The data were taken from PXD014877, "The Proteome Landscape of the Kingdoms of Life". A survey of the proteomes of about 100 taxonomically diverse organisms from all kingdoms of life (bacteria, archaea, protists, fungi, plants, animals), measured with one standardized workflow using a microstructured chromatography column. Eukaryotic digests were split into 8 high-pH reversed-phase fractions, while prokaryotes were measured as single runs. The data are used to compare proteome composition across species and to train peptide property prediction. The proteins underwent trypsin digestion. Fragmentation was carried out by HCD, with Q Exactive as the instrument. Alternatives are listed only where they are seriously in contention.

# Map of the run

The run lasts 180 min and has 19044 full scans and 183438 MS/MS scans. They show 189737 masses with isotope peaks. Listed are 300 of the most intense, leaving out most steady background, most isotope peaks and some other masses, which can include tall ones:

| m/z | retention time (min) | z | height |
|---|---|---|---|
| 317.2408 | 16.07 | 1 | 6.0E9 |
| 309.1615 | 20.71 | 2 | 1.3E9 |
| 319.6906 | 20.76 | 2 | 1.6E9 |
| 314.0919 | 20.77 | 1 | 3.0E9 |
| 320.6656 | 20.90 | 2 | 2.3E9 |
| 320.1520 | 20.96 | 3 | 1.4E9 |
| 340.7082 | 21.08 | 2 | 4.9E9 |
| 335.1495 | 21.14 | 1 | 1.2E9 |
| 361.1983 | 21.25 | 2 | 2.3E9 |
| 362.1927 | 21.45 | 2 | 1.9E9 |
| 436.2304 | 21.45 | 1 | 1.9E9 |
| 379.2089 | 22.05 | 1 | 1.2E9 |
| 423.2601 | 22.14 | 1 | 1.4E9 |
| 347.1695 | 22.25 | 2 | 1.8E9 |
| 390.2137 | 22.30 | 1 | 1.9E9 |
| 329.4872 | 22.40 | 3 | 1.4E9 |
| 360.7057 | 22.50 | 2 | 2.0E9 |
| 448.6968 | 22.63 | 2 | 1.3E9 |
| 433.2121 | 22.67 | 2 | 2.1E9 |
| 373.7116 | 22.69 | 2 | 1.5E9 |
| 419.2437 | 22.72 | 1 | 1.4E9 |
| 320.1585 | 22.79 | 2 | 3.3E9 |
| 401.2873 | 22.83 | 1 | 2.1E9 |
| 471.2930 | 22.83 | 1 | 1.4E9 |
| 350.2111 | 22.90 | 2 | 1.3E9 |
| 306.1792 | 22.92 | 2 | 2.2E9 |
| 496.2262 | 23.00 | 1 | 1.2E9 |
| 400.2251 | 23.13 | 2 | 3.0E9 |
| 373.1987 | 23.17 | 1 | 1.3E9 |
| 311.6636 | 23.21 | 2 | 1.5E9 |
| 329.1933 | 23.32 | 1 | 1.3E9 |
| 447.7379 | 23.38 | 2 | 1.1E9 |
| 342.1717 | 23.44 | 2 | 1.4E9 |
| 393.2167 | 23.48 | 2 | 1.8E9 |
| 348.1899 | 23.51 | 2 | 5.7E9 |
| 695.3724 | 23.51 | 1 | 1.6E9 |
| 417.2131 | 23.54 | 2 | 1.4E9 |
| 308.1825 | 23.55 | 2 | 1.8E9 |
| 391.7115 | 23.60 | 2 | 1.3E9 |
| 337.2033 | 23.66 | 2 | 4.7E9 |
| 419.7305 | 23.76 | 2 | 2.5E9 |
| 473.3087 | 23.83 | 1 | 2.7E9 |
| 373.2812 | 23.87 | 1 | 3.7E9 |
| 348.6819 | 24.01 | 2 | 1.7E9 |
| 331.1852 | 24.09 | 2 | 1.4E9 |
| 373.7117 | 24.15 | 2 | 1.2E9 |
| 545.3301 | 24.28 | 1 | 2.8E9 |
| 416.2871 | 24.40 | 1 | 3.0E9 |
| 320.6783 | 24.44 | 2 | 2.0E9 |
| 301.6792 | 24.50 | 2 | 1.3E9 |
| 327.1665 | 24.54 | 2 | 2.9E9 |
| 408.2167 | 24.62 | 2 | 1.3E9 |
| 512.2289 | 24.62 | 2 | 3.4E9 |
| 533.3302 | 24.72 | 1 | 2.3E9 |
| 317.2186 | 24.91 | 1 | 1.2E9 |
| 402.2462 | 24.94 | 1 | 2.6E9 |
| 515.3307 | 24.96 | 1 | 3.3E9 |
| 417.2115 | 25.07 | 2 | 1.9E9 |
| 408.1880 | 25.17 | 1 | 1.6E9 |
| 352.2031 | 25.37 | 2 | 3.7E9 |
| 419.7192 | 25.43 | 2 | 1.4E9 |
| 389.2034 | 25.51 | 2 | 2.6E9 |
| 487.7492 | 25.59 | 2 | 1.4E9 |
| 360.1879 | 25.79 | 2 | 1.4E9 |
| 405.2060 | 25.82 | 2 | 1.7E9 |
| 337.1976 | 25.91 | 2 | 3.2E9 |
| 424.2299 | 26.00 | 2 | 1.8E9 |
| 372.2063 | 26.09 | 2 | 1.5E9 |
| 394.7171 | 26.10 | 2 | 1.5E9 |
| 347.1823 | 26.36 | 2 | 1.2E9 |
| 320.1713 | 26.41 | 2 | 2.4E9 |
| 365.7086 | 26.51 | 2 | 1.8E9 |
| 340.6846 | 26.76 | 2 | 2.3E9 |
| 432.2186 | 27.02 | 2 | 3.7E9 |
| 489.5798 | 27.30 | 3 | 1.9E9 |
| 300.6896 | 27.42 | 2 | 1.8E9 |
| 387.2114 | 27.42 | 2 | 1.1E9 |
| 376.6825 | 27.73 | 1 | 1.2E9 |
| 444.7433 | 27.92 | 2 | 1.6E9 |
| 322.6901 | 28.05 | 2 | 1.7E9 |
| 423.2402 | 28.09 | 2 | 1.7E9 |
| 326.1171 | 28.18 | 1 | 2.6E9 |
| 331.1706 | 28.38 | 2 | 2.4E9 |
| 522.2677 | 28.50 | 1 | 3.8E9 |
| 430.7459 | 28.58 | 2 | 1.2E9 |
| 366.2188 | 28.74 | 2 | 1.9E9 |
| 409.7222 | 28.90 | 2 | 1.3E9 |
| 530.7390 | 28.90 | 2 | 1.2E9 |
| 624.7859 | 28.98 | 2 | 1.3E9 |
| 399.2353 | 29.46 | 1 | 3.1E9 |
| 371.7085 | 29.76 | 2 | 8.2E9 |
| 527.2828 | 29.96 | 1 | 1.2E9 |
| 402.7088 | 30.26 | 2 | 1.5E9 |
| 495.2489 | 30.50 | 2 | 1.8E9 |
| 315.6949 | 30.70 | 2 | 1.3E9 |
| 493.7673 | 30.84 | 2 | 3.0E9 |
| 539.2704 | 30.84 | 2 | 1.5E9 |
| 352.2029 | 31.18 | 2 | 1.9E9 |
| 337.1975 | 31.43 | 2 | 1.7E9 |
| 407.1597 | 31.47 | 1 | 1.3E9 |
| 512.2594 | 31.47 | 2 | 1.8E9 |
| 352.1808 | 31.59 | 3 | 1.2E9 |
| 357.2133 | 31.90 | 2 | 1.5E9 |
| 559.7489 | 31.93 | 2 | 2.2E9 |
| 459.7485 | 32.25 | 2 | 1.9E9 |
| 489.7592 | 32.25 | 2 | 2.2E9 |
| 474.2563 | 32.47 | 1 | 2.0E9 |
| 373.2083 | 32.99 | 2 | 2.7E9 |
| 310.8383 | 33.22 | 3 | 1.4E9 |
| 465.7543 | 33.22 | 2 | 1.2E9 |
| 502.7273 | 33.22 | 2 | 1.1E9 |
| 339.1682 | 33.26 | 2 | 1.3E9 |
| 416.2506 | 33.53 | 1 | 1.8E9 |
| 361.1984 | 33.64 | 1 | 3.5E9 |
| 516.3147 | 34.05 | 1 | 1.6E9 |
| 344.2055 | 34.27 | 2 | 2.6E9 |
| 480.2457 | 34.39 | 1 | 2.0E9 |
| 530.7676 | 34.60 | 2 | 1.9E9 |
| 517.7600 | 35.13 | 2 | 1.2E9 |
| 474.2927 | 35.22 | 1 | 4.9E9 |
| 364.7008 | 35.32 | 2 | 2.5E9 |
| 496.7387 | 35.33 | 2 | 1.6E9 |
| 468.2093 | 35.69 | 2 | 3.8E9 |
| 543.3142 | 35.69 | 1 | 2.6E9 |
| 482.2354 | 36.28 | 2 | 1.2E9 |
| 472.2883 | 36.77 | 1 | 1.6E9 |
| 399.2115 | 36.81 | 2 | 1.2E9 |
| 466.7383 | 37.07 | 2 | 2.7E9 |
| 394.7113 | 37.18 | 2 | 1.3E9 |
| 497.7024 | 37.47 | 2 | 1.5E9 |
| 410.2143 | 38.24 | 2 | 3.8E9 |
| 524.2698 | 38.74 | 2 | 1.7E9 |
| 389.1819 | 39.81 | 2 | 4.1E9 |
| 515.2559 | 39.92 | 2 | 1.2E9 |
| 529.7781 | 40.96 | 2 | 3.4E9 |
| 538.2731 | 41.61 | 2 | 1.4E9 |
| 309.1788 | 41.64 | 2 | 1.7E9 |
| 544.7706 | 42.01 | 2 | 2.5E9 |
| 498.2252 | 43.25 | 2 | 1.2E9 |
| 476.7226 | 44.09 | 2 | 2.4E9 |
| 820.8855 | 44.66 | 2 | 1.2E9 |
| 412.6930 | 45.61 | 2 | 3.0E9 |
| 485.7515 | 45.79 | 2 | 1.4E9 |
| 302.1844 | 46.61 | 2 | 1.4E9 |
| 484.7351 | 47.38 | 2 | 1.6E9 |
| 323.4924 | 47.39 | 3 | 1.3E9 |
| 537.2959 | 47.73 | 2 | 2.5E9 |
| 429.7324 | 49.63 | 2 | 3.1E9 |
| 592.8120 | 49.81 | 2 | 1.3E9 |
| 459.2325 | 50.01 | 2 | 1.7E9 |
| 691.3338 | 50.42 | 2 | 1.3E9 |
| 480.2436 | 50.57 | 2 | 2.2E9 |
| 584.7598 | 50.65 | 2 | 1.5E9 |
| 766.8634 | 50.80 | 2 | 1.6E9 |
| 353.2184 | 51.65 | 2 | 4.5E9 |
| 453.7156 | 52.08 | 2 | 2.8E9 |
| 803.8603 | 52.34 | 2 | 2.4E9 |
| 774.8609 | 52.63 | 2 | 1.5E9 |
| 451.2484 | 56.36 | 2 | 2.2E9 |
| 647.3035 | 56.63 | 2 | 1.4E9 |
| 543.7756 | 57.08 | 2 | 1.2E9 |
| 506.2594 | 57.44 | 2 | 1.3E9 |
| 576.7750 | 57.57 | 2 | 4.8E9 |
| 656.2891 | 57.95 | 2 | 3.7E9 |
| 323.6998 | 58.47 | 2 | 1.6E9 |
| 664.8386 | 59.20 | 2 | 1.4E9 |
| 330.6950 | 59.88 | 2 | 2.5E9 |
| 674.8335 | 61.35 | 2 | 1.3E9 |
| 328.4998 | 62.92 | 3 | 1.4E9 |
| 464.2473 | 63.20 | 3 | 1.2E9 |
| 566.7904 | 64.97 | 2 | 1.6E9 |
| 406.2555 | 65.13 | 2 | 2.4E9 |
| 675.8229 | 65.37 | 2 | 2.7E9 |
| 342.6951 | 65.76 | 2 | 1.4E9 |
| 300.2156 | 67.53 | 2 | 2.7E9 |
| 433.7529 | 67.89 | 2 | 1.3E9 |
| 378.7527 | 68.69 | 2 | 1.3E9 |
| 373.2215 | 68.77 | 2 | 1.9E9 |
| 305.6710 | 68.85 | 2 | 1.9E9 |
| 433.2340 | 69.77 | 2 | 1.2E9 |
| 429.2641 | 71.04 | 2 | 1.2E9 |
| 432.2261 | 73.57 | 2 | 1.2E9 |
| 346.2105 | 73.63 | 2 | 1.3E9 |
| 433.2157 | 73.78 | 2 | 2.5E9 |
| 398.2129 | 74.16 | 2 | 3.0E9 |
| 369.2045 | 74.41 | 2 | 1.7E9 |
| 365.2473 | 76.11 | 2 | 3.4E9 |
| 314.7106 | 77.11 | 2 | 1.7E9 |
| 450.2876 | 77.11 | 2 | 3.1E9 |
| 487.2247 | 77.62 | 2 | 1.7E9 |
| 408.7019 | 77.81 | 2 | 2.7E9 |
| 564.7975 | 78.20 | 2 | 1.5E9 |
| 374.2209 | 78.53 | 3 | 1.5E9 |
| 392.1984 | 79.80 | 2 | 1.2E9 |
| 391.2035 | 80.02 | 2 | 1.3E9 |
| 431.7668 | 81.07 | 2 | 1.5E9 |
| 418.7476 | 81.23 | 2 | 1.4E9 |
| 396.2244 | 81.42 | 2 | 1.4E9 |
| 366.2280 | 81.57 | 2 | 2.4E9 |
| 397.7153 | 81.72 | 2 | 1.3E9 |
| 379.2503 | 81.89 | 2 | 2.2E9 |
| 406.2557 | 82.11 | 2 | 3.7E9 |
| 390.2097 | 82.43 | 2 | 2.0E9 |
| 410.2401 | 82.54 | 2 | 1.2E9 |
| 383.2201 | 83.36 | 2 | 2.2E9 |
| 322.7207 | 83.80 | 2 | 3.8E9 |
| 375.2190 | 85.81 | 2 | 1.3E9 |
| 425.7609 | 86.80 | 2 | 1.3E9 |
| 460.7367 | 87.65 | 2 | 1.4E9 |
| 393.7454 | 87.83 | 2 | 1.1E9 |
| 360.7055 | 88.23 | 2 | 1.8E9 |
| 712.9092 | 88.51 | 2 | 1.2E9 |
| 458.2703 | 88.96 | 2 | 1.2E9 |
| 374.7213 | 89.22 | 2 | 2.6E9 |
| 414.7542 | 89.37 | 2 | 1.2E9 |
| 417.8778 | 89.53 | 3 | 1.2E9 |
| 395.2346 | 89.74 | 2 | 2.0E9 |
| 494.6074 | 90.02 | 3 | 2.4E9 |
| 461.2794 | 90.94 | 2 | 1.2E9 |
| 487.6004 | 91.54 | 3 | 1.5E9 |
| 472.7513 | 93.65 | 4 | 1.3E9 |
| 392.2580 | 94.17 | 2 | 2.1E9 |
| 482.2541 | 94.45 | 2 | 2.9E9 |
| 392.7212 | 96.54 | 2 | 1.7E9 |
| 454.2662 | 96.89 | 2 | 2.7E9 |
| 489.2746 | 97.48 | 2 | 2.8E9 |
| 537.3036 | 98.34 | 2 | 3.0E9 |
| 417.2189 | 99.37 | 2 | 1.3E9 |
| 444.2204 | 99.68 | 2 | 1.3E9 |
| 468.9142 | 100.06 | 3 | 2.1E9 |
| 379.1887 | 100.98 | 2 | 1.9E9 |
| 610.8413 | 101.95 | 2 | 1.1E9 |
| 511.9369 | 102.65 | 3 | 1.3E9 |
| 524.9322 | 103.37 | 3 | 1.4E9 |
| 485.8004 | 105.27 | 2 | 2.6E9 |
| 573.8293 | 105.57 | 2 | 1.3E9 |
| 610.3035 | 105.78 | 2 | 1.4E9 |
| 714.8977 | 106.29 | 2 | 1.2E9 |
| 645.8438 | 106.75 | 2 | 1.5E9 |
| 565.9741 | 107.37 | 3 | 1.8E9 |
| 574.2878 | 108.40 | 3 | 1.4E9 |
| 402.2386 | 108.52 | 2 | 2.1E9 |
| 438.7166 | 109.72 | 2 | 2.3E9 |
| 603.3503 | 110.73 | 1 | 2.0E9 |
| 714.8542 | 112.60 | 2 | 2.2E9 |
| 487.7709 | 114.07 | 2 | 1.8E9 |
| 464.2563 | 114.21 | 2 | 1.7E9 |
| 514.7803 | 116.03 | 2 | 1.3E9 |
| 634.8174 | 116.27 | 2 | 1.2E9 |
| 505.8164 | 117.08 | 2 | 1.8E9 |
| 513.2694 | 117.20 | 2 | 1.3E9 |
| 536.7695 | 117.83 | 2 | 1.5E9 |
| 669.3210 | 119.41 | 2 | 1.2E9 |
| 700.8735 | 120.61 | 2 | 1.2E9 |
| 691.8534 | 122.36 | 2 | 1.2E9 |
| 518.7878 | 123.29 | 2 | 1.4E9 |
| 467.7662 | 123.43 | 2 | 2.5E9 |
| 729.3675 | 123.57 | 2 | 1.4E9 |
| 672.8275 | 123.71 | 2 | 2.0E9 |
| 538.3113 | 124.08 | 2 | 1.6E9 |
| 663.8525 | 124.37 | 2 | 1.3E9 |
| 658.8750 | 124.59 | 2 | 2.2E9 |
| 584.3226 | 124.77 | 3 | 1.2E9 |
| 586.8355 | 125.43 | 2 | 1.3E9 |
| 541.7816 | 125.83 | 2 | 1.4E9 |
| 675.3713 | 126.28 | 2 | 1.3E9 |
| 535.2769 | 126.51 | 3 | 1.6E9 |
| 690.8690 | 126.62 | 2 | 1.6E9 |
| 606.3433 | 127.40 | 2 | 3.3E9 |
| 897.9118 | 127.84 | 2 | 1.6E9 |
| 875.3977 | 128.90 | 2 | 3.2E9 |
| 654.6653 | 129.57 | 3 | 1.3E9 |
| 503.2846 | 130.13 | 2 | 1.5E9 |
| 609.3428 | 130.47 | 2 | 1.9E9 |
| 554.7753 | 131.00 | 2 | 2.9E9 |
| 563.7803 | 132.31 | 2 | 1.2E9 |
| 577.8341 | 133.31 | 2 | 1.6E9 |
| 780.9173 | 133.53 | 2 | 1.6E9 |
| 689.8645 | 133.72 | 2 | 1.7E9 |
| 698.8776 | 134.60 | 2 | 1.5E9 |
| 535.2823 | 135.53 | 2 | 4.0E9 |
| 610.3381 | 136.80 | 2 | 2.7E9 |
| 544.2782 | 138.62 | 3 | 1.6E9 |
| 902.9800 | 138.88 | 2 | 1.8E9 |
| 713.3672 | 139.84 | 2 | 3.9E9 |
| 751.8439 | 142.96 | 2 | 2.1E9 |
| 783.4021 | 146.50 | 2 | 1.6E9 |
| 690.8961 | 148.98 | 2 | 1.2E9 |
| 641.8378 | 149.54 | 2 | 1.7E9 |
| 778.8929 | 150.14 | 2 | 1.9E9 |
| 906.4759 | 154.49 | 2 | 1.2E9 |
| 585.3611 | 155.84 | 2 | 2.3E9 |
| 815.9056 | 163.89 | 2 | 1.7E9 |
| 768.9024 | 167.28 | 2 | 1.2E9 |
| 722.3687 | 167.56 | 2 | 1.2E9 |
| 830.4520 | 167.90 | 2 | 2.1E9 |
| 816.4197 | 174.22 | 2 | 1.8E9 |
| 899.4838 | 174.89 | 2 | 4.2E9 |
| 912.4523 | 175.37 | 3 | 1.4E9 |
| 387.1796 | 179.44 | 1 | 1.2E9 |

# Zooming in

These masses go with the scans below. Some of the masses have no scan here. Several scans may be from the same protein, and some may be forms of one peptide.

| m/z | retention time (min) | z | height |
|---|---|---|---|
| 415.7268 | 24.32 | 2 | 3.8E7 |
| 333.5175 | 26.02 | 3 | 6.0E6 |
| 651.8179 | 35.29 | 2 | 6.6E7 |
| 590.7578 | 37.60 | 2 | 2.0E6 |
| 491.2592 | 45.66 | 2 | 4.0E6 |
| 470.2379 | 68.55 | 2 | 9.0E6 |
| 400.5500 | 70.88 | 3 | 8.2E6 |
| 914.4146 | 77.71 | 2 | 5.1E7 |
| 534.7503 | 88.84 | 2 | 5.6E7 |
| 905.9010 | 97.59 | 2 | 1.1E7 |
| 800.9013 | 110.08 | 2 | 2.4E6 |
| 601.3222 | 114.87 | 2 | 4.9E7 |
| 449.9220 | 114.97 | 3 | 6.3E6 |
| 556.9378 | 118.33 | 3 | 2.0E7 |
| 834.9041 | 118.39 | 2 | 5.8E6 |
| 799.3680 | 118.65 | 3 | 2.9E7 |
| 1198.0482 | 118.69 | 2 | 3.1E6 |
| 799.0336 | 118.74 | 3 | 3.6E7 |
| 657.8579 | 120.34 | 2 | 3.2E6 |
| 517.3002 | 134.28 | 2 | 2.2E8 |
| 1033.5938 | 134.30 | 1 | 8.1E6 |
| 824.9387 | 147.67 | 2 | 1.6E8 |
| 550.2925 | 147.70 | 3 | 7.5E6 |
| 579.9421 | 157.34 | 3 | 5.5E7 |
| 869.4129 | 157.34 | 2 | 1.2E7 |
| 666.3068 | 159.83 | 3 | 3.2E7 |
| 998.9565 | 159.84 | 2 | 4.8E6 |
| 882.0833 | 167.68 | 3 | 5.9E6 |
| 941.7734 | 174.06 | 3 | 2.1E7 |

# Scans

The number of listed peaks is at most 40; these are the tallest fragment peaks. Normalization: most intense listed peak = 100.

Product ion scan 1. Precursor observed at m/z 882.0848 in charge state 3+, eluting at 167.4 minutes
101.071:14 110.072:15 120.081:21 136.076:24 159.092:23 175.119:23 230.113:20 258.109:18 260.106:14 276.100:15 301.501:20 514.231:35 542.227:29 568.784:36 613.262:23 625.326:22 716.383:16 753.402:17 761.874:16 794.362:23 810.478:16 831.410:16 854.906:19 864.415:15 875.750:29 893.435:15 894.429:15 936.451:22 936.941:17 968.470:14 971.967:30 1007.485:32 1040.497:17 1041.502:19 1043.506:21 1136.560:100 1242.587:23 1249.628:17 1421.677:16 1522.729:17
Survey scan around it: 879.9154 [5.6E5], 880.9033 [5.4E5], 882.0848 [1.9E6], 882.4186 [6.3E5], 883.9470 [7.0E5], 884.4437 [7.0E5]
Proposed peptide: none found

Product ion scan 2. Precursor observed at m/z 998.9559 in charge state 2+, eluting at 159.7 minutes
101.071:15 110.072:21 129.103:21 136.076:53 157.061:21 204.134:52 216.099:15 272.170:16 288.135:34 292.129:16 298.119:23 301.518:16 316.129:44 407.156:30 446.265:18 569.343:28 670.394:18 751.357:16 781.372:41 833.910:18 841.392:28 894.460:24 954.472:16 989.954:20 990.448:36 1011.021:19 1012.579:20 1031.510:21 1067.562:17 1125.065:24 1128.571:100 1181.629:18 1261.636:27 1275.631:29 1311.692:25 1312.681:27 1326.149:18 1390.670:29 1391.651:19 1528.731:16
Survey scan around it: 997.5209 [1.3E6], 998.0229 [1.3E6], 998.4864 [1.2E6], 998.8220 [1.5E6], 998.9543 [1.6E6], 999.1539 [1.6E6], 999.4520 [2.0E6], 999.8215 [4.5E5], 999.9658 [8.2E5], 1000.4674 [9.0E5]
Proposed peptide: EWYQDFPHIGYDLEGK (confidence 0.99)
Interpreted peaks:
immonium Q 101.071
immonium H 110.072
y1-H2O 129.103
immonium Y 136.076
y2 204.134
a2 288.135
int(YQ) 292.129
b2-H2O 298.119
b2 316.129
int(YQD) 407.156
y4 446.265
y13-NH3^2+ 751.357
y7 781.372
y14^2+ 841.392
y8 894.460
precursor-H2O^2+ 989.954
precursor-NH3^2+ 990.448
y9 1031.510
y10 1128.571
y11 1275.631
y12 1390.670

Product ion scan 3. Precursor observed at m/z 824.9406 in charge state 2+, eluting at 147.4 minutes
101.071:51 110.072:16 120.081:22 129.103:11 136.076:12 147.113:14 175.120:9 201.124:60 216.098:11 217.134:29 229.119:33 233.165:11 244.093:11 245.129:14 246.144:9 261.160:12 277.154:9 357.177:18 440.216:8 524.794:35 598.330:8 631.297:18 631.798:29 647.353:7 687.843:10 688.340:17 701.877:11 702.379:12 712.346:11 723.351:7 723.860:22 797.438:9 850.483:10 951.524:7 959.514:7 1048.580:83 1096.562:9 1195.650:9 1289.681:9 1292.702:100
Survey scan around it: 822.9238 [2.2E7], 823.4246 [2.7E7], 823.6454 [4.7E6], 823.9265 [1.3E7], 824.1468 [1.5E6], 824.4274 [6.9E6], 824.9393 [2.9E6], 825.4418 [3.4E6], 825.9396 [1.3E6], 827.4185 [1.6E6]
Proposed peptide: DLQPFPTTQALVYR (confidence 0.99)
Interpreted peaks:
immonium Q 101.071
immonium F 120.081
immonium Y 136.076
y1 175.120
a2 201.124
int(PF-CO) 217.134
b2 229.119
int(PF) 245.129
b3 357.177
y9^2+ 524.794
y10^2+ 598.330
y12-H2O^2+ 701.877
y12-H2O^2+ isotope 702.379
y7 850.483
y8 951.524
y9 1048.580
y10 1195.650
y11 1292.702

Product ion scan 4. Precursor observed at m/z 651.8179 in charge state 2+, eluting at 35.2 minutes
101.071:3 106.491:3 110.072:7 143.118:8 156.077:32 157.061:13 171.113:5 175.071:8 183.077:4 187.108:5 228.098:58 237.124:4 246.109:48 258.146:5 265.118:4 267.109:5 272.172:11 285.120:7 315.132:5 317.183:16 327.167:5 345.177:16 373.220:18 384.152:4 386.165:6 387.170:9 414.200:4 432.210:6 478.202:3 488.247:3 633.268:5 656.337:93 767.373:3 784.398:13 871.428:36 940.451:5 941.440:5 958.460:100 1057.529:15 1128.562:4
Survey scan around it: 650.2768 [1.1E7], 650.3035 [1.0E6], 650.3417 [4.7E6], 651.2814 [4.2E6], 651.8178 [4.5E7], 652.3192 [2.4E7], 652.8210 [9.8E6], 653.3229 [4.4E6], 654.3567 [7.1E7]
Proposed peptide: SSAVSSQPADTPR (confidence 0.99)
Interpreted peaks:
immonium Q 101.071
int(AV-CO) 143.118
b2-H2O 157.061
int(AV) 171.113
b2 175.071
int(VS) 187.108
b3-H2O 228.098
b3 246.109
int(SAV) 258.146
y2 272.172
a4 317.183
b4-H2O 327.167
b4 345.177
y3 373.220
b5-H2O 414.200
b5 432.210
y4 488.247
y6 656.337
y7-NH3 767.373
y7 784.398
y8 871.428
y9-H2O 940.451
y9-NH3 941.440
y9 958.460
y10 1057.529
y11 1128.562

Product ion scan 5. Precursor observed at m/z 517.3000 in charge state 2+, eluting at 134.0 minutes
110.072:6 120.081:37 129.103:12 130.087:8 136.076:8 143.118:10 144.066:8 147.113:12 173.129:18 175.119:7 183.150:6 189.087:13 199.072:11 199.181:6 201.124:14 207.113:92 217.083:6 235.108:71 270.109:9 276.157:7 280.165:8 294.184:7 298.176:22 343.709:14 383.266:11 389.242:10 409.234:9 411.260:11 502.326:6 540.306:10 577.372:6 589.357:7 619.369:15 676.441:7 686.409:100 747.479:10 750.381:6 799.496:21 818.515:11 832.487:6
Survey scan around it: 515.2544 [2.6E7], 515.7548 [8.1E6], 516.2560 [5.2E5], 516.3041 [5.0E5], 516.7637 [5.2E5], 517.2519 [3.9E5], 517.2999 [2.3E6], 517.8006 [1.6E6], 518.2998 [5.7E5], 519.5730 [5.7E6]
Proposed peptide: SFIPSLIEK (confidence 0.99)
Interpreted peaks:
immonium F 120.081
y1-H2O 129.103
y1-NH3 130.087
y1 147.113
int(SL-CO) 173.129
int(SL) 201.124
a2 207.113
b2 235.108
y2 276.157
int(IPS-H2O) 280.165
int(IPS) 298.176
y6^2+ 343.709
y3 389.242
int(IPSL) 411.260
y4 502.326
int(PSLIE) 540.306
y5 589.357
y6 686.409
y7 799.496

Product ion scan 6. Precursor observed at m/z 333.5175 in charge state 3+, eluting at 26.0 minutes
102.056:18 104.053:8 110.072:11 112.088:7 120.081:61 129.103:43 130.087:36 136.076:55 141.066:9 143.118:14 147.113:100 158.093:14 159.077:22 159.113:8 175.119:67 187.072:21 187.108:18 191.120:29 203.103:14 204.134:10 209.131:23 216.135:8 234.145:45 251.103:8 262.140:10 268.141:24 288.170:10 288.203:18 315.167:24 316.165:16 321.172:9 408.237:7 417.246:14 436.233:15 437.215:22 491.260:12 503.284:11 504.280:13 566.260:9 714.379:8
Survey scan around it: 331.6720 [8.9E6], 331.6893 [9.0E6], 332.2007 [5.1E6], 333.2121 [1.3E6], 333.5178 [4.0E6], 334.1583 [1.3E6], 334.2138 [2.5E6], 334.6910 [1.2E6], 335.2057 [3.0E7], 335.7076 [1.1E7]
Proposed peptide: QRPAEELR (confidence 0.99)
Interpreted peaks:
immonium E 102.056
immonium R-NH3 112.088
y1-NH3 158.093
y1 175.119
b2-NH3 268.141
y2 288.203
y3 417.246
b4-NH3 436.233
y6 714.379

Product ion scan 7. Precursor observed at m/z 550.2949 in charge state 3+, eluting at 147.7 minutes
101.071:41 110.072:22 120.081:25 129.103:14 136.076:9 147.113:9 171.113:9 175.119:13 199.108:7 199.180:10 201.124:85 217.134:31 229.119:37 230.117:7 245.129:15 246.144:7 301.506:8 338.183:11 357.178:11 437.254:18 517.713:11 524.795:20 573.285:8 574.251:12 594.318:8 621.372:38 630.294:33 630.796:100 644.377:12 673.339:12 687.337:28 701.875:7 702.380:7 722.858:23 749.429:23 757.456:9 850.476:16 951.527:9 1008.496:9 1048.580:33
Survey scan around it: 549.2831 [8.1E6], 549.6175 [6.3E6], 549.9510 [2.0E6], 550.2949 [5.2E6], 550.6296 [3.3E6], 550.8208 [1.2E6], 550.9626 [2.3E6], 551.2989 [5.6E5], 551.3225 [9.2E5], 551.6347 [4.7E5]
Same neutral mass as scan 3, at another charge and at about the same time. Shared peaks include that scan's b2, b3, y1, y7, y8, y9 and y9^2+.
Proposed peptide: DLQPFPTTQALVYR (confidence 0.99)
Interpreted peaks:
immonium Q 101.071
immonium F 120.081
immonium Y 136.076
int(PT-CO) 171.113
y1 175.119
int(PT) 199.108
a2 201.124
int(PF-CO) 217.134
b2 229.119
int(PF) 245.129
y2 338.183
b3 357.178
y3 437.254
y9^2+ 524.795
y5 621.372
y12-H2O^2+ 701.875
y12-H2O^2+ isotope 702.380
y6 749.429
y7 850.476
y8 951.527
y9 1048.580

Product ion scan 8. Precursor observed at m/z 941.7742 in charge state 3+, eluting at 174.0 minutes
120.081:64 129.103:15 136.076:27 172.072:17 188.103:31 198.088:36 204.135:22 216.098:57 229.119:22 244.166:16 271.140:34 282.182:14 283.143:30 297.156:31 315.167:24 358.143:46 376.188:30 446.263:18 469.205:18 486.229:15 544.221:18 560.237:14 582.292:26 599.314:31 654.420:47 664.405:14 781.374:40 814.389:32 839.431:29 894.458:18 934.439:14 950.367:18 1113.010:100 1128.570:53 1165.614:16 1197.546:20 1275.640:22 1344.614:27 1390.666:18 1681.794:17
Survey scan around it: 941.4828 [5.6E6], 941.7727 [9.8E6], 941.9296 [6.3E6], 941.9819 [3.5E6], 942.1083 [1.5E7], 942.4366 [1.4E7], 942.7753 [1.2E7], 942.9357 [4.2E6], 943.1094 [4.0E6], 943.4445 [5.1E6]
Relative to scan 2, this peptide measures about 826.40 Da heavier. The peaks in common include scan 2's y2, y4, y7, y8, y10, y11 and y12.
Proposed peptide: NTVGNIPMEWYQDFPHIGYDLEGK (confidence 0.99)
Interpreted peaks:
immonium F 120.081
y1-H2O 129.103
immonium Y 136.076
int(GN) 172.072
a2 188.103
b2-H2O 198.088
y2 204.135
b2 216.098
int(DL) 229.119
int(VGN) 271.140
b3-H2O 297.156
b3 315.167
int(PME) 358.143
y4 446.263
b5-NH3 469.205
b5 486.229
int(PMEW) 544.221
b6-NH3 582.292
b6 599.314
y7 781.374
y8 894.458
y15^2+ 934.439
y18^2+ 1113.010
y10 1128.570
y11 1275.640
y12 1390.666
y14 1681.794

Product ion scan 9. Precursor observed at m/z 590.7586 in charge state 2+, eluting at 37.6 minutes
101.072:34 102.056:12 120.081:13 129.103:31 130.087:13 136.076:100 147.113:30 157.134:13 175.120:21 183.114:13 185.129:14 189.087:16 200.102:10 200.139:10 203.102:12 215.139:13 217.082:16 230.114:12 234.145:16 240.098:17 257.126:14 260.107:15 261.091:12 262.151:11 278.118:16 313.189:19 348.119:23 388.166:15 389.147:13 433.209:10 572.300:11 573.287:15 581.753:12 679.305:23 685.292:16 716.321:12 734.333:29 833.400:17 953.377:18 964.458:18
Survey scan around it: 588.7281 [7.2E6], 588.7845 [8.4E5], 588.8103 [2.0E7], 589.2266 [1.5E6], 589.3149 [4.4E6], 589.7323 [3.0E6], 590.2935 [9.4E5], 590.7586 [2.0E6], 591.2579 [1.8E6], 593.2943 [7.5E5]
Proposed peptide: QVNC[Carbamidomethyl]PDEYR (confidence 0.50) or TDEPM[Oxidation]EVESK (confidence 0.10)
Another sequence also explains some of the peaks.
Interpreted peaks, taking the likeliest candidate:
a1 101.072
immonium E 102.056
immonium Y 136.076
y1 175.120
a2 200.139
precursor-H2O^2+ 581.753
y5 679.305
y7 953.377

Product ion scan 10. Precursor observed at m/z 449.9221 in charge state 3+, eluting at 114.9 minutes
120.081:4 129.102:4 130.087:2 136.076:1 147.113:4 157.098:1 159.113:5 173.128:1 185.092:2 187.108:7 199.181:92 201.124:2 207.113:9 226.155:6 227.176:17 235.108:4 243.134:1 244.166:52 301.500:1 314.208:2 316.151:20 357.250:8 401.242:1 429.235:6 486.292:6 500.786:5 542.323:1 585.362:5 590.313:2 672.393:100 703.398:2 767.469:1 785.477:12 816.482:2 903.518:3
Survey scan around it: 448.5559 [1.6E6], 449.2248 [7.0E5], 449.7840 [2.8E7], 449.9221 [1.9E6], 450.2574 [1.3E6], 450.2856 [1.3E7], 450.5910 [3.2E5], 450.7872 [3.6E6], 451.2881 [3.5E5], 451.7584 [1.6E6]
Proposed peptide: SFIPSLIEK[Carbamidomethyl]EK (confidence 0.30) or SFIPSLIEKE[Carbamidomethyl]K (confidence 0.05)
Too few site-determining ions to place the modification firmly.
Interpreted peaks, taking the likeliest candidate:
immonium F 120.081
y1-H2O 129.102
y1-NH3 130.087
y1 147.113
a2 207.113
b2 235.108
y8^2+ 500.786
y4 590.313
y5 703.398
y6 816.482
y7 903.518

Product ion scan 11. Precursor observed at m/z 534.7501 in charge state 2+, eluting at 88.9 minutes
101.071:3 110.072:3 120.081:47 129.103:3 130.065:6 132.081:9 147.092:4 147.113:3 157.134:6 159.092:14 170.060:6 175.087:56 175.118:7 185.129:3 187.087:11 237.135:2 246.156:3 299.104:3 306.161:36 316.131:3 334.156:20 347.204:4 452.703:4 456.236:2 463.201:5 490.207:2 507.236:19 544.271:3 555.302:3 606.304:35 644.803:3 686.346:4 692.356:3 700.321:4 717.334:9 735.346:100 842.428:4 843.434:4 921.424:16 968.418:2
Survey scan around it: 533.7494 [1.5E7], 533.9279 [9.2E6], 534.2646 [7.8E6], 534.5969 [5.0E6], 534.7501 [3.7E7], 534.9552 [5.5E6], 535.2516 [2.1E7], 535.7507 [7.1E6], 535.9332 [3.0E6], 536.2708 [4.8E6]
Proposed peptide: FWEVC[Carbamidomethyl]TAR (confidence 0.99)
Interpreted peaks:
immonium F 120.081
immonium W 159.092
y1 175.118
y2 246.156
a2 306.161
int(WE) 316.131
b2 334.156
y3 347.204
y7-NH3^2+ 452.703
b3 463.201
y4-NH3 490.207
y4 507.236
y5 606.304
y6-H2O 717.334
y6 735.346
y7 921.424

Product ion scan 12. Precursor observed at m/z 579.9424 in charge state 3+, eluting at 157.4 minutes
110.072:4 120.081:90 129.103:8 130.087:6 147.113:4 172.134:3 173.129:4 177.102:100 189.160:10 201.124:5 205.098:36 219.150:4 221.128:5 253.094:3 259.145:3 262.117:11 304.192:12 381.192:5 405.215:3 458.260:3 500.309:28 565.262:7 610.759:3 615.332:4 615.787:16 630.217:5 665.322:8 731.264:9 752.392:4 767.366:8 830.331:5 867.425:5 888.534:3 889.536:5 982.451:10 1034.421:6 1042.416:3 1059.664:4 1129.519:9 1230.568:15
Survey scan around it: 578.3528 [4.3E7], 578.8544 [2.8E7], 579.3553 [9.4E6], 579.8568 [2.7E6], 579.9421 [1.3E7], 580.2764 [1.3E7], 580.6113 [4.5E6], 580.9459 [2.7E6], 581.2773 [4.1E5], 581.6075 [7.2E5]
Proposed peptide: GFGFVRFGSYDAQMR (confidence 0.90)
Interpreted peaks:
immonium F 120.081
a2 177.102
b2 205.098
b3 262.117
y10^2+ 615.787
y11^2+ 665.322
y13^2+ 767.366
y10 1230.568

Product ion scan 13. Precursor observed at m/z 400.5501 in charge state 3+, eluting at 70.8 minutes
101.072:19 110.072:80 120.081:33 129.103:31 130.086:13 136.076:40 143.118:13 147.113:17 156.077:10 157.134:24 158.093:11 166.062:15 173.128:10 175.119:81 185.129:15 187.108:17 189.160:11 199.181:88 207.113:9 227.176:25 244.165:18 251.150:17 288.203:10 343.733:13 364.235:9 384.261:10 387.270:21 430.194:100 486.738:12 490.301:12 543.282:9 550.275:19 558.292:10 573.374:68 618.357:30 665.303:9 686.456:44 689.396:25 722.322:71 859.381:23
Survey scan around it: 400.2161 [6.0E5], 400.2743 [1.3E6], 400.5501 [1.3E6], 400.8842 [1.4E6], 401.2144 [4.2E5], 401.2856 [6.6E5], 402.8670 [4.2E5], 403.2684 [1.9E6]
Proposed peptide: ILIHGDFNNR via the M+1 peak (confidence 0.99)
Interpreted peaks:
immonium H 110.072
immonium F 120.081
y1-NH3 158.093
y1 175.119
a2 199.181
b2 227.176
int(IH) 251.150
int(LIH) 364.235
y7^2+ 430.194
y8^2+ 486.738
y9^2+ 543.282
y4 550.275
y5 665.303
y6 722.322
y7 859.381

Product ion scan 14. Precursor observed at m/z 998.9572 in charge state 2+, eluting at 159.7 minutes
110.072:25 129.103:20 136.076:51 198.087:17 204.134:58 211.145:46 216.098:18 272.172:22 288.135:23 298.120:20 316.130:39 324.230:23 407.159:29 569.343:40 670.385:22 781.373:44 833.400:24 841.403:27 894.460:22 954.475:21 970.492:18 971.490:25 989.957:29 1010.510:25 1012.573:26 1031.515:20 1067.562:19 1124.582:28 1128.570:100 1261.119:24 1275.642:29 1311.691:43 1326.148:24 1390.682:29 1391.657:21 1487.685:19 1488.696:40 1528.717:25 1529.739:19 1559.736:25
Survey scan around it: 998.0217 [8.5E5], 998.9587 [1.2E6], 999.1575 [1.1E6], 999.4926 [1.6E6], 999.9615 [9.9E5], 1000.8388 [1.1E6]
The same precursor as scan 2 and at about the same time. The peaks in common include that scan's y2, y7, y8, y9, y10, y11, y12 and y14^2+.
Proposed peptide: EWYQDFPHIGYDLEGK (confidence 0.99)
Interpreted peaks:
immonium H 110.072
y1-H2O 129.103
immonium Y 136.076
y2 204.134
a2 288.135
b2-H2O 298.120
b2 316.130
int(YQD) 407.159
y7 781.373
y14^2+ 841.403
y8 894.460
precursor-H2O^2+ 989.957
y9 1031.515
y10 1128.570
y11 1275.642
y12 1390.682

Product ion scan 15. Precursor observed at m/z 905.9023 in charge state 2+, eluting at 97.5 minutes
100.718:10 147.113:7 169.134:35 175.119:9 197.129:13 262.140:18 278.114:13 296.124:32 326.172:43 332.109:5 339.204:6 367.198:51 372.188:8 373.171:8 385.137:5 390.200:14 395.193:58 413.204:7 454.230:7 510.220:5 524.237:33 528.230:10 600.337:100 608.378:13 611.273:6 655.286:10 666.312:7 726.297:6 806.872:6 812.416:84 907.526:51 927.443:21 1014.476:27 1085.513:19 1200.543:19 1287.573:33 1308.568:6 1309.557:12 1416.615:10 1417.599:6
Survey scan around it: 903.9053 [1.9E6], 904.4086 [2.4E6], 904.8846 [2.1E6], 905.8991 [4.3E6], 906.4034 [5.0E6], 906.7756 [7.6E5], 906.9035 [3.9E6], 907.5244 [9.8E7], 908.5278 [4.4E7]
Proposed peptide: [Gln->pyro-Glu]-QSPVESDASDPDPLQDK (confidence 0.99)
Interpreted peaks:
y1 147.113
int(PV-CO) 169.134
int(PV) 197.129
y2 262.140
b3-H2O 278.114
b3 296.124
int(PVE) 326.172
int(ESD) 332.109
int(PLQ) 339.204
a4 367.198
y3-H2O 372.188
y3-NH3 373.171
y3 390.200
b4 395.193
int(SPVE) 413.204
int(DPLQ) 454.230
b5 524.237
int(PVESD) 528.230
y5 600.337
b6 611.273
int(PDPLQD) 666.312
b7 726.297
y15^2+ 806.872
y7 812.416
y8 927.443
y9 1014.476
y10 1085.513
y11 1200.543
y12 1287.573
y13 1416.615

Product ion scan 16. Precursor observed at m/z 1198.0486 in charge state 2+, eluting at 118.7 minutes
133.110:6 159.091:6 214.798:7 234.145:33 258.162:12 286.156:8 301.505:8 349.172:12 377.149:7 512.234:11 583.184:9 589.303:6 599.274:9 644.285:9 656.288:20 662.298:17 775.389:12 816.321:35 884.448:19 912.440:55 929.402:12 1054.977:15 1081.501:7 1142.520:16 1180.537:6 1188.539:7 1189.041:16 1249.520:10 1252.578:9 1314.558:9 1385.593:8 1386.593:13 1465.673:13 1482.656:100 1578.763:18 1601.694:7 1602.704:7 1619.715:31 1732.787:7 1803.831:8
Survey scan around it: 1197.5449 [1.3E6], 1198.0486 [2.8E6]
Proposed peptide: WVSSMAIHPAGDNVIC[Carbamidomethyl]GSYDSK via the M+1 peak (confidence 0.99)
Interpreted peaks:
immonium W 159.091
y2 234.145
a2 258.162
b2 286.156
y3 349.172
int(SSMA) 377.149
y4 512.234
y5 599.274
b6-H2O 644.285
y6 656.288
b6 662.298
b7 775.389
y7 816.321
a8 884.448
b8 912.440
y8 929.402
y20^2+ 1054.977
y10 1142.520
precursor-H2O^2+ 1188.539
precursor-NH3^2+ 1189.041
b12 1252.578
y12 1314.558
y13 1385.593
y13 isotope 1386.593
b14 1465.673
y14 1482.656
b15 1578.763
y15-H2O 1601.694
y15-NH3 1602.704
y15 1619.715
y16 1732.787
y17 1803.831

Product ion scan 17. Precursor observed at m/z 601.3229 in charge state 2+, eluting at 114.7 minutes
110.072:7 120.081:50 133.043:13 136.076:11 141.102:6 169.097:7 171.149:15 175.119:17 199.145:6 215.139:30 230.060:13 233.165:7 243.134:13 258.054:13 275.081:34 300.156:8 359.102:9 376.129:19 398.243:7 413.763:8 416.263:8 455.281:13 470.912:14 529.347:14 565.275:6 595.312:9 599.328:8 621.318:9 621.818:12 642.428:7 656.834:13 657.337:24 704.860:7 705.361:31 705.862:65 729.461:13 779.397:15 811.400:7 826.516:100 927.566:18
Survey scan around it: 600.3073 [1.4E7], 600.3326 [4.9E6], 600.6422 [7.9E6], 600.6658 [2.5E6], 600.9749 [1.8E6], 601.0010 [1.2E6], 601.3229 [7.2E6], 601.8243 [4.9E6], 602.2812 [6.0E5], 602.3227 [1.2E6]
Proposed peptide: C[Carbamidomethyl]NTPSLLQLR (confidence 0.99)
Interpreted peaks:
a1 133.043
y1 175.119
b2-NH3 258.054
b2 275.081
b3-NH3 359.102
b3 376.129
y7^2+ 413.763
y3 416.263
y8-H2O^2+ 455.281
y4 529.347
y5 642.428
y6 729.461
y7 826.516
y8 927.566

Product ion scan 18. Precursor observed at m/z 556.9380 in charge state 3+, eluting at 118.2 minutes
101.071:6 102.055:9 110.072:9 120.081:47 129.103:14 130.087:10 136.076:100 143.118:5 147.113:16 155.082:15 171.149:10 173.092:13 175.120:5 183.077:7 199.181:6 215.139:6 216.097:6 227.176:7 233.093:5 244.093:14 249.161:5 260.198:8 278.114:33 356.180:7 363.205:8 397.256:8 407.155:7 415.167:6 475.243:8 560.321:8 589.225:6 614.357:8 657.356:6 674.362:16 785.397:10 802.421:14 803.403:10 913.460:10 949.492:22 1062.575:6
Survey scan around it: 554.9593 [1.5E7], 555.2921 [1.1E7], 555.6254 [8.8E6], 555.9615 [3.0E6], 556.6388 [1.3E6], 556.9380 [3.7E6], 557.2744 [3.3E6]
Proposed peptide: EAYNELFQNYHIK (confidence 0.99)
Interpreted peaks:
immonium Q 101.071
a1 102.055
immonium H 110.072
immonium F 120.081
y1-H2O 129.103
y1-NH3 130.087
immonium Y 136.076
y1 147.113
a2 173.092
b2-H2O 183.077
int(NE-CO) 216.097
int(NE) 244.093
y2 260.198
int(YN) 278.114
y3 397.256
int(YNE) 407.155
y4 560.321
b5-H2O 589.225
y5 674.362
y6-NH3 785.397
y6 802.421
y7 949.492
y8 1062.575

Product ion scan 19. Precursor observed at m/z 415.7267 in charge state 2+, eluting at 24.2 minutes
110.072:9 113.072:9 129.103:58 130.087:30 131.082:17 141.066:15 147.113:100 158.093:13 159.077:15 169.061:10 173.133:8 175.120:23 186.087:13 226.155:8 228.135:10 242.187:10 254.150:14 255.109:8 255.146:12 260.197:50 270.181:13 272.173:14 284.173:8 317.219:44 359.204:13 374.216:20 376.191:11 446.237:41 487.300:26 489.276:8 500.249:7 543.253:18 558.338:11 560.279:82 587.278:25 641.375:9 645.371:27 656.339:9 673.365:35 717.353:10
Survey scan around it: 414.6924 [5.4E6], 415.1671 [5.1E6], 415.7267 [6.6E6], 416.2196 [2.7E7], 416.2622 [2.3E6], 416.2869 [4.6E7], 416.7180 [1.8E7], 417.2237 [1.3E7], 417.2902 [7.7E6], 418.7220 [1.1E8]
Proposed peptide: ANSALAQR (confidence 0.99)
Interpreted peaks:
a2 158.093
b2-NH3 169.061
y1 175.120
b2 186.087
b3-H2O 255.109
y3 374.216
y4 487.300
y5 558.338
y6 645.371
b7 656.339

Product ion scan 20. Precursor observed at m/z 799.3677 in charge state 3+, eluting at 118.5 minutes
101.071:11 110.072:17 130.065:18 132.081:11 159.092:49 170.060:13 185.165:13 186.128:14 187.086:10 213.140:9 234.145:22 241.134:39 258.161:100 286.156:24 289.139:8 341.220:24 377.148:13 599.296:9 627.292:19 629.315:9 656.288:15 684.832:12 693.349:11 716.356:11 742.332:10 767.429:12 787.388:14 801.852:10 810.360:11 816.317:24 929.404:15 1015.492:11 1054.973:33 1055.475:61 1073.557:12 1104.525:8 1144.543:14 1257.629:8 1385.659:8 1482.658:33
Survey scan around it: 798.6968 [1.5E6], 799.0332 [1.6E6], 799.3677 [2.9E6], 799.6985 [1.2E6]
Proposed peptide: WVSSMAIHPAGDNVIC[Carbamidomethyl]GSYDSK via the M+2 peak (confidence 0.90)
Interpreted peaks:
immonium H 110.072
immonium W 159.092
y2 234.145
a2 258.161
b2 286.156
int(SSMA) 377.148
y6 656.288
y15-NH3^2+ 801.852
y15^2+ 810.360
y7 816.317
y8 929.404
y20^2+ 1054.973
y20^2+ isotope 1055.475
y14 1482.658

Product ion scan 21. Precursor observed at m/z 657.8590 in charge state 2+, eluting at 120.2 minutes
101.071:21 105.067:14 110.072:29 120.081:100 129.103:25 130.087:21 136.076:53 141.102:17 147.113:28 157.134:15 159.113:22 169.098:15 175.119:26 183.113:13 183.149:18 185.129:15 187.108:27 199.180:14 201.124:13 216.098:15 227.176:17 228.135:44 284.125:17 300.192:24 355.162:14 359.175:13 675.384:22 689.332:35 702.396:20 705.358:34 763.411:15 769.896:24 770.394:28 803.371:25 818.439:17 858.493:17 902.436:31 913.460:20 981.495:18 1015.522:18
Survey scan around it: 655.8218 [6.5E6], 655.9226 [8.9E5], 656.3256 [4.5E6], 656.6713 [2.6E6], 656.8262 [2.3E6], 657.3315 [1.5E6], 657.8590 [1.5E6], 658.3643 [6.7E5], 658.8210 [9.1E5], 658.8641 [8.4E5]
Proposed peptide: SVLLVNPC[Carbamidomethyl]LGDK (confidence 0.99)
Interpreted peaks:
y1-H2O 129.103
y1-NH3 130.087
y1 147.113
a2 159.113
b2-H2O 169.098
b2 187.108
b3 300.192
y6 689.332
y7 803.371
y8 902.436
y9 1015.522

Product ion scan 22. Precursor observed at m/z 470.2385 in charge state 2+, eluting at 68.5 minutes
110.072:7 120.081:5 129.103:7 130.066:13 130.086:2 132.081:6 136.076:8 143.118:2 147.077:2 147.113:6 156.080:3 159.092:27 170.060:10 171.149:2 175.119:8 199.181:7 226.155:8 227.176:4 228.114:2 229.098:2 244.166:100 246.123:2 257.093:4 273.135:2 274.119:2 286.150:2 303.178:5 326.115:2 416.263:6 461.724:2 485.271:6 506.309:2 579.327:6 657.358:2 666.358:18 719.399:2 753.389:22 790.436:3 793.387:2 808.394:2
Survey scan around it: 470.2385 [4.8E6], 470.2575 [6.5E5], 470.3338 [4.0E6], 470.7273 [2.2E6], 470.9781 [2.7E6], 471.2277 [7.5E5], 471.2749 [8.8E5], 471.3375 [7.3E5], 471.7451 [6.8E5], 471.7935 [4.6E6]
Proposed peptide: WSSYLQR (confidence 0.98)
Interpreted peaks:
immonium Y 136.076
immonium W 159.092
y1 175.119
a2 246.123
b2 274.119
y2-NH3 286.150
y2 303.178
y3 416.263
precursor-NH3^2+ 461.724
y4 579.327
y5 666.358
y6 753.389

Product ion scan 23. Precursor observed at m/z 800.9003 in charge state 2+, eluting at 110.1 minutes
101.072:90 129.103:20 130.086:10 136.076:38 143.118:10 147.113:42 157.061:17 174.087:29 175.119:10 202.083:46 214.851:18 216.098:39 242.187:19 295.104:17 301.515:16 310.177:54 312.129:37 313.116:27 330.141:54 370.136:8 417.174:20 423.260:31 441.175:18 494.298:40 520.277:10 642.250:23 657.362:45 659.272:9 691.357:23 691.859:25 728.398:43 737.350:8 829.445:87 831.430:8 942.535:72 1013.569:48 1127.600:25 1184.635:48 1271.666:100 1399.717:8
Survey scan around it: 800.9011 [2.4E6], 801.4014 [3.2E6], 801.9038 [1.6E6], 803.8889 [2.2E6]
Proposed peptide: NSQSGNALTAYALYK (confidence 0.99)
Interpreted peaks:
immonium Q 101.072
y1-H2O 129.103
y1-NH3 130.086
immonium Y 136.076
y1 147.113
a2 174.087
b2 202.083
int(SQ) 216.098
y2 310.177
b3-H2O 312.129
b3-NH3 313.116
b3 330.141
b4 417.174
y3 423.260
y4 494.298
b7-NH3 642.250
y5 657.362
b7 659.272
y13-H2O^2+ 691.357
y13-NH3^2+ 691.859
y6 728.398
y7 829.445
y8 942.535
y9 1013.569
y10 1127.600
y11 1184.635
y12 1271.666
y13 1399.717

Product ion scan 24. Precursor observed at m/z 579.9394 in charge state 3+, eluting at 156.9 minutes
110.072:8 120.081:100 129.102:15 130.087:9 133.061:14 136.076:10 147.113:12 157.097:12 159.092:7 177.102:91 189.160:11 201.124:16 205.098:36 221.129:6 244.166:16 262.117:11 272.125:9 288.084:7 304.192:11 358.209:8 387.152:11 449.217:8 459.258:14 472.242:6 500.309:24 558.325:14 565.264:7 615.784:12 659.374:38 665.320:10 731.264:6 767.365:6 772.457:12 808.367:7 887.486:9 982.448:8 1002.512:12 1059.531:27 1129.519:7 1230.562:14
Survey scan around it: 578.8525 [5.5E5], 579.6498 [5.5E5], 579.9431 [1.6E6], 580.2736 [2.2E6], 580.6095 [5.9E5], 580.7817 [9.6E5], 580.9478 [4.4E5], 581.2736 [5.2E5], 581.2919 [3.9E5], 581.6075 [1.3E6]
The same precursor as scan 12. Shared peaks include that scan's b2, b3, y10, y10^2+, y11^2+ and y13^2+.
Proposed peptide: GFGFVRFGSYDAQMR (confidence 0.85)
Interpreted peaks:
immonium F 120.081
immonium Y 136.076
a2 177.102
b2 205.098
b3 262.117
y10^2+ 615.784
y11^2+ 665.320
y13^2+ 767.365
y10 1230.562

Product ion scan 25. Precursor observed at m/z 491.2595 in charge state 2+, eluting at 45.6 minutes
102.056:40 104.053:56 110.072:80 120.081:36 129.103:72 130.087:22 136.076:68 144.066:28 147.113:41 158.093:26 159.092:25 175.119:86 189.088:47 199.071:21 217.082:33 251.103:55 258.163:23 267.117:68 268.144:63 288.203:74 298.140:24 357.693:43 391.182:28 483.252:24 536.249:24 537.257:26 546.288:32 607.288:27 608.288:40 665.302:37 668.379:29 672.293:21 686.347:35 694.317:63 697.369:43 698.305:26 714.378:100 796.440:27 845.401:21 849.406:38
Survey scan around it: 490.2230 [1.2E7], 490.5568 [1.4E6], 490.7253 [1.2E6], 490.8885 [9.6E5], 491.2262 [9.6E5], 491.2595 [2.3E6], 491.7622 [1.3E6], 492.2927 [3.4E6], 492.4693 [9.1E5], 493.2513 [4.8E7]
Against scan 6, the neutral mass is about 17.03 Da lighter. The peaks in common include scan 6's y1, y2 and y6.
Proposed peptide: [Gln->pyro-Glu]-QRPAEELR (confidence 0.95)
Interpreted peaks:
immonium E 102.056
y1-NH3 158.093
y1 175.119
b2 268.144
y2 288.203
int(PAE) 298.140
y6^2+ 357.693
y4 546.288
b6 694.317
y6 714.378

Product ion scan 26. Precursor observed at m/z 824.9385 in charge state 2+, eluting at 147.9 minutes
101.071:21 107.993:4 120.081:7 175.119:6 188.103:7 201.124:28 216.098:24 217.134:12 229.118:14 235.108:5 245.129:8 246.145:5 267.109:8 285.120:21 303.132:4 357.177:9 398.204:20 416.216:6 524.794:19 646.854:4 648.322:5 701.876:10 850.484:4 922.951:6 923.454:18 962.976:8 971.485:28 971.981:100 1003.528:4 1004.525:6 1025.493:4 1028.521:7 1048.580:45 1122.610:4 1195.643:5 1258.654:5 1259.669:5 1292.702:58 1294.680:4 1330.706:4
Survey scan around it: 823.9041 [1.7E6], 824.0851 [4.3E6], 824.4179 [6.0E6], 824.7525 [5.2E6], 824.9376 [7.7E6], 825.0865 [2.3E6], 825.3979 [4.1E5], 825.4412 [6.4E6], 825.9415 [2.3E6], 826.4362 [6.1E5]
Same neutral mass as scan 7, in a different charge state and at about the same time. The peaks in common include that scan's b2, b3, y1, y7, y9 and y9^2+.
Proposed peptide: DLQPFPTTQALVYR (confidence 0.99)
Interpreted peaks:
immonium Q 101.071
immonium F 120.081
y1 175.119
a2 201.124
b2 229.118
b3 357.177
y9^2+ 524.794
y11^2+ 646.854
y12-H2O^2+ 701.876
y7 850.484
y9 1048.580
y10 1195.643
y11 1292.702
b12-NH3 1294.680

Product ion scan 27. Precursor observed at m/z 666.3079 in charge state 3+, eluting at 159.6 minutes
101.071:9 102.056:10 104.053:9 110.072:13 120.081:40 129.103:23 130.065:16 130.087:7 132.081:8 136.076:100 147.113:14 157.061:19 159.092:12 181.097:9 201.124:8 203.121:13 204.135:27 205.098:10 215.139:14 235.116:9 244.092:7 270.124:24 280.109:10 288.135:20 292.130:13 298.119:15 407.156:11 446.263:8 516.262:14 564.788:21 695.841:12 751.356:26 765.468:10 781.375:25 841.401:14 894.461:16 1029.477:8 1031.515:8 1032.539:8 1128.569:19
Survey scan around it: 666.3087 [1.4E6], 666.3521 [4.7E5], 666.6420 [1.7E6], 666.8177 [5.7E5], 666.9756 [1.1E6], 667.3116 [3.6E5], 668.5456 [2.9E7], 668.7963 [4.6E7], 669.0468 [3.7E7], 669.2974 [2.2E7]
Same neutral mass as scan 14, at another charge and at about the same time. Recurring here: that scan's y2, y7, y8, y9, y10 and y14^2+.
Proposed peptide: EWYQDFPHIGYDLEGK (confidence 0.99)
Interpreted peaks:
immonium Q 101.071
a1 102.056
immonium H 110.072
immonium F 120.081
y1-H2O 129.103
y1-NH3 130.087
immonium Y 136.076
y1 147.113
immonium W 159.092
y2 204.135
int(QD) 244.092
a2 288.135
int(YQ) 292.130
b2-H2O 298.119
int(YQD) 407.156
y4 446.263
y9^2+ 516.262
y10^2+ 564.788
y12^2+ 695.841
y13-NH3^2+ 751.356
y7 781.375
y14^2+ 841.401
y8 894.461
y9 1031.515
y10 1128.569

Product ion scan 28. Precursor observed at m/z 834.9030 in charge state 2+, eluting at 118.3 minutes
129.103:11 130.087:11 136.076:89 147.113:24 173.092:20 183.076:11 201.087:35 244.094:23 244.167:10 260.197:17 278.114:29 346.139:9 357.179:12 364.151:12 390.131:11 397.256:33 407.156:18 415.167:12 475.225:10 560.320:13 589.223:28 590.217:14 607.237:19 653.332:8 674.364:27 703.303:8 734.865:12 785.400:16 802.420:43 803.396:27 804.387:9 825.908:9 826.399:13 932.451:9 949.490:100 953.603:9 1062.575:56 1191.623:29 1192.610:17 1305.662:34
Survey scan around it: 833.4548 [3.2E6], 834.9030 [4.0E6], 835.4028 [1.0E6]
The same neutral mass as scan 18, in a different charge state and at about the same time. Recurring here: that scan's y1, y2, y3, y4, y5, y6, y7 and y8.
Proposed peptide: EAYNELFQNYHIK (confidence 0.99)
Interpreted peaks:
y1-H2O 129.103
y1-NH3 130.087
immonium Y 136.076
y1 147.113
a2 173.092
b2-H2O 183.076
b2 201.087
int(NE) 244.094
y2 260.197
int(YN) 278.114
b3-H2O 346.139
int(NEL) 357.179
b3 364.151
y3 397.256
int(YNE) 407.156
y4 560.320
b5-H2O 589.223
b5 607.237
y10^2+ 653.332
y5 674.364
y11^2+ 734.865
y6-NH3 785.400
y6 802.420
precursor-H2O^2+ 825.908
precursor-NH3^2+ 826.399
y7 949.490
y8 1062.575
y9 1191.623
y10 1305.662

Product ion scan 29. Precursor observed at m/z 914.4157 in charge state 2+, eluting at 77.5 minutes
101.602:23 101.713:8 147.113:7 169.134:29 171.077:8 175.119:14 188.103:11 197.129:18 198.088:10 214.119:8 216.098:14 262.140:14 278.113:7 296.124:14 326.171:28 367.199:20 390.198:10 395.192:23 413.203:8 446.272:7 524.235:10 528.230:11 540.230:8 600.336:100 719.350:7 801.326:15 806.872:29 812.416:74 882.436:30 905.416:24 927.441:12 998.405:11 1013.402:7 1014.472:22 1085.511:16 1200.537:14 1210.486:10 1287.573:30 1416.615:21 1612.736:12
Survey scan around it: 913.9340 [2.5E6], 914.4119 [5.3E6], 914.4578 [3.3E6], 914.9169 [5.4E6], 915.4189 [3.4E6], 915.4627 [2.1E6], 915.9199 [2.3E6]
Against scan 15, the neutral mass is about 17.03 Da heavier. Recurring here: scan 15's y7, y8, y9, y10, y11, y12, y13 and y15^2+.
Proposed peptide: QSPVESDASDPDPLQDK (confidence 0.99)
Interpreted peaks:
y1 147.113
int(PV-CO) 169.134
a2 188.103
int(PV) 197.129
b2-H2O 198.088
b2 216.098
y2 262.140
b3-NH3 296.124
int(PVE) 326.171
y3 390.198
b4-NH3 395.192
int(SPVE) 413.203
b5-NH3 524.235
int(PVESD) 528.230
y5 600.336
y15^2+ 806.872
y7 812.416
precursor-H2O^2+ 905.416
y8 927.441
b10-H2O 998.405
y9 1014.472
y10 1085.511
y11 1200.537
b12-H2O 1210.486
y12 1287.573
y13 1416.615
y15 1612.736

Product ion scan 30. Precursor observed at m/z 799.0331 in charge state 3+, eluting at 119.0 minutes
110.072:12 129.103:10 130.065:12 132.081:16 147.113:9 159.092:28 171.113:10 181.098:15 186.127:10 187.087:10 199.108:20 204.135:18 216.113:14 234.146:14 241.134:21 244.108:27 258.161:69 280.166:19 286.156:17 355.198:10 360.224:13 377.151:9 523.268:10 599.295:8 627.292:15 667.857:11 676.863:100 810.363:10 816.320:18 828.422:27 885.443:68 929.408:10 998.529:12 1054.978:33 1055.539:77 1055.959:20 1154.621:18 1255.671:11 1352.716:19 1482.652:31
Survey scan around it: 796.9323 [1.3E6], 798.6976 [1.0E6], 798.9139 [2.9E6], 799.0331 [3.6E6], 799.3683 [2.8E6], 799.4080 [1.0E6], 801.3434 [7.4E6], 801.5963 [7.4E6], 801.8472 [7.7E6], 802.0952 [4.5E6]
Proposed peptide: WVSSMAIHPAGDNVIC[Carbamidomethyl]GSYDSK via the M+1 peak (confidence 0.90)
Interpreted peaks:
immonium H 110.072
y1-H2O 129.103
y1 147.113
immonium W 159.092
y2 234.146
a2 258.161
b2 286.156
int(SSMA) 377.151
y15^2+ 810.363
y7 816.320
y8 929.408
y20^2+ 1054.978
y14 1482.652

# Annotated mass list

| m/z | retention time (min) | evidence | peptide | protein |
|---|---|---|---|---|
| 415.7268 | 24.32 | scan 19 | ANSALAQR | EI24 |
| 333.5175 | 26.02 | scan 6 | QRPAEELR | TERF1 |
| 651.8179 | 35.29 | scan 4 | SSAVSSQPADTPR | FAM210A |
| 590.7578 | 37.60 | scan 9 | QVNC[Carbamidomethyl]PDEYR (uncertain) | FAM105A, if the peptide is right |
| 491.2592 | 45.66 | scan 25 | [Gln->pyro-Glu]-QRPAEELR | TERF1 |
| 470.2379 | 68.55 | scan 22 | WSSYLQR | FAM105A |
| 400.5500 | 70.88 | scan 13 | ILIHGDFNNR via the M+1 peak | TERF1 |
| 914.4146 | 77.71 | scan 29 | QSPVESDASDPDPLQDK | FAM210A |
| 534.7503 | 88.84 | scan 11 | FWEVC[Carbamidomethyl]TAR | BOP1 |
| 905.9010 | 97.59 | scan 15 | [Gln->pyro-Glu]-QSPVESDASDPDPLQDK | FAM210A |
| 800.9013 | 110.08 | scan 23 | NSQSGNALTAYALYK | FAM210A |
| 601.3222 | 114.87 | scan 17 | C[Carbamidomethyl]NTPSLLQLR | TRMT1 |
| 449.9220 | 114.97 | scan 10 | SFIPSLIEK[Carbamidomethyl]EK (only a guess) | BOP1, if the peptide is right |
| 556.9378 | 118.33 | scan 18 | EAYNELFQNYHIK | FAM105A |
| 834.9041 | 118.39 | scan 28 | EAYNELFQNYHIK | FAM105A |
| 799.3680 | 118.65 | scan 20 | WVSSMAIHPAGDNVIC[Carbamidomethyl]GSYDSK via the M+2 peak | BOP1 |
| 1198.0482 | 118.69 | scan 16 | WVSSMAIHPAGDNVIC[Carbamidomethyl]GSYDSK via the M+1 peak | BOP1 |
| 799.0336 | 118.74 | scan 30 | WVSSMAIHPAGDNVIC[Carbamidomethyl]GSYDSK via the M+1 peak | BOP1 |
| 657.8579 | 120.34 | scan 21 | SVLLVNPC[Carbamidomethyl]LGDK | BOP1 |
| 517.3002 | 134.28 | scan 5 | SFIPSLIEK | BOP1 |
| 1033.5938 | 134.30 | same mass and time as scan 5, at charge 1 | SFIPSLIEK | BOP1 |
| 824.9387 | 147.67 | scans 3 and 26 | DLQPFPTTQALVYR | BOP1 |
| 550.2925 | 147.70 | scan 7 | DLQPFPTTQALVYR | BOP1 |
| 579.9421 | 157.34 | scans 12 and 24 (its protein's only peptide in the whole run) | GFGFVRFGSYDAQMR | TBPH (rests on one peptide) |
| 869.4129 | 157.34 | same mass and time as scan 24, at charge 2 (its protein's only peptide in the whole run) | GFGFVRFGSYDAQMR | TBPH (rests on one peptide) |
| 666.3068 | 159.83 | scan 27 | EWYQDFPHIGYDLEGK | BOP1 |
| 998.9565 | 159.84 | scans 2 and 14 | EWYQDFPHIGYDLEGK | BOP1 |
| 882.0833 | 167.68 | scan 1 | not assigned | - |
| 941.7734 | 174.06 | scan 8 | NTVGNIPMEWYQDFPHIGYDLEGK | BOP1 |

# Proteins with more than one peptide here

- Scans 2, 3, 5, 7, 8, 11, 14, 16, 20, 21, 26, 27 and 30: 7 peptides of Ribosome biogenesis protein BOP1 (BOP1, A0A8V0XXH1). These scans cover residues 214-237, 325-333, 477-490, 519-526, 558-569 and 702-723 of its 826 residues. Scan 10 may belong here too.
- Scans 4, 15, 23 and 29: 3 peptides of Protein FAM210A (FAM210A, Q5ZML6). These scans cover residues 64-76, 94-110 and 173-187 of its 275 residues.
- Scans 6, 13 and 25: 2 peptides of Telomeric repeat-binding factor 1 (TERF1, Q71M47). These scans cover residues 259-266 and 341-350 of its 366 residues.
- Scans 18, 22 and 28: 2 peptides of Family with sequence similarity 105 member A (FAM105A, A0A8V0X8L5). These scans cover residues 128-134 and 168-180 of its 411 residues. Scan 9 may belong here too.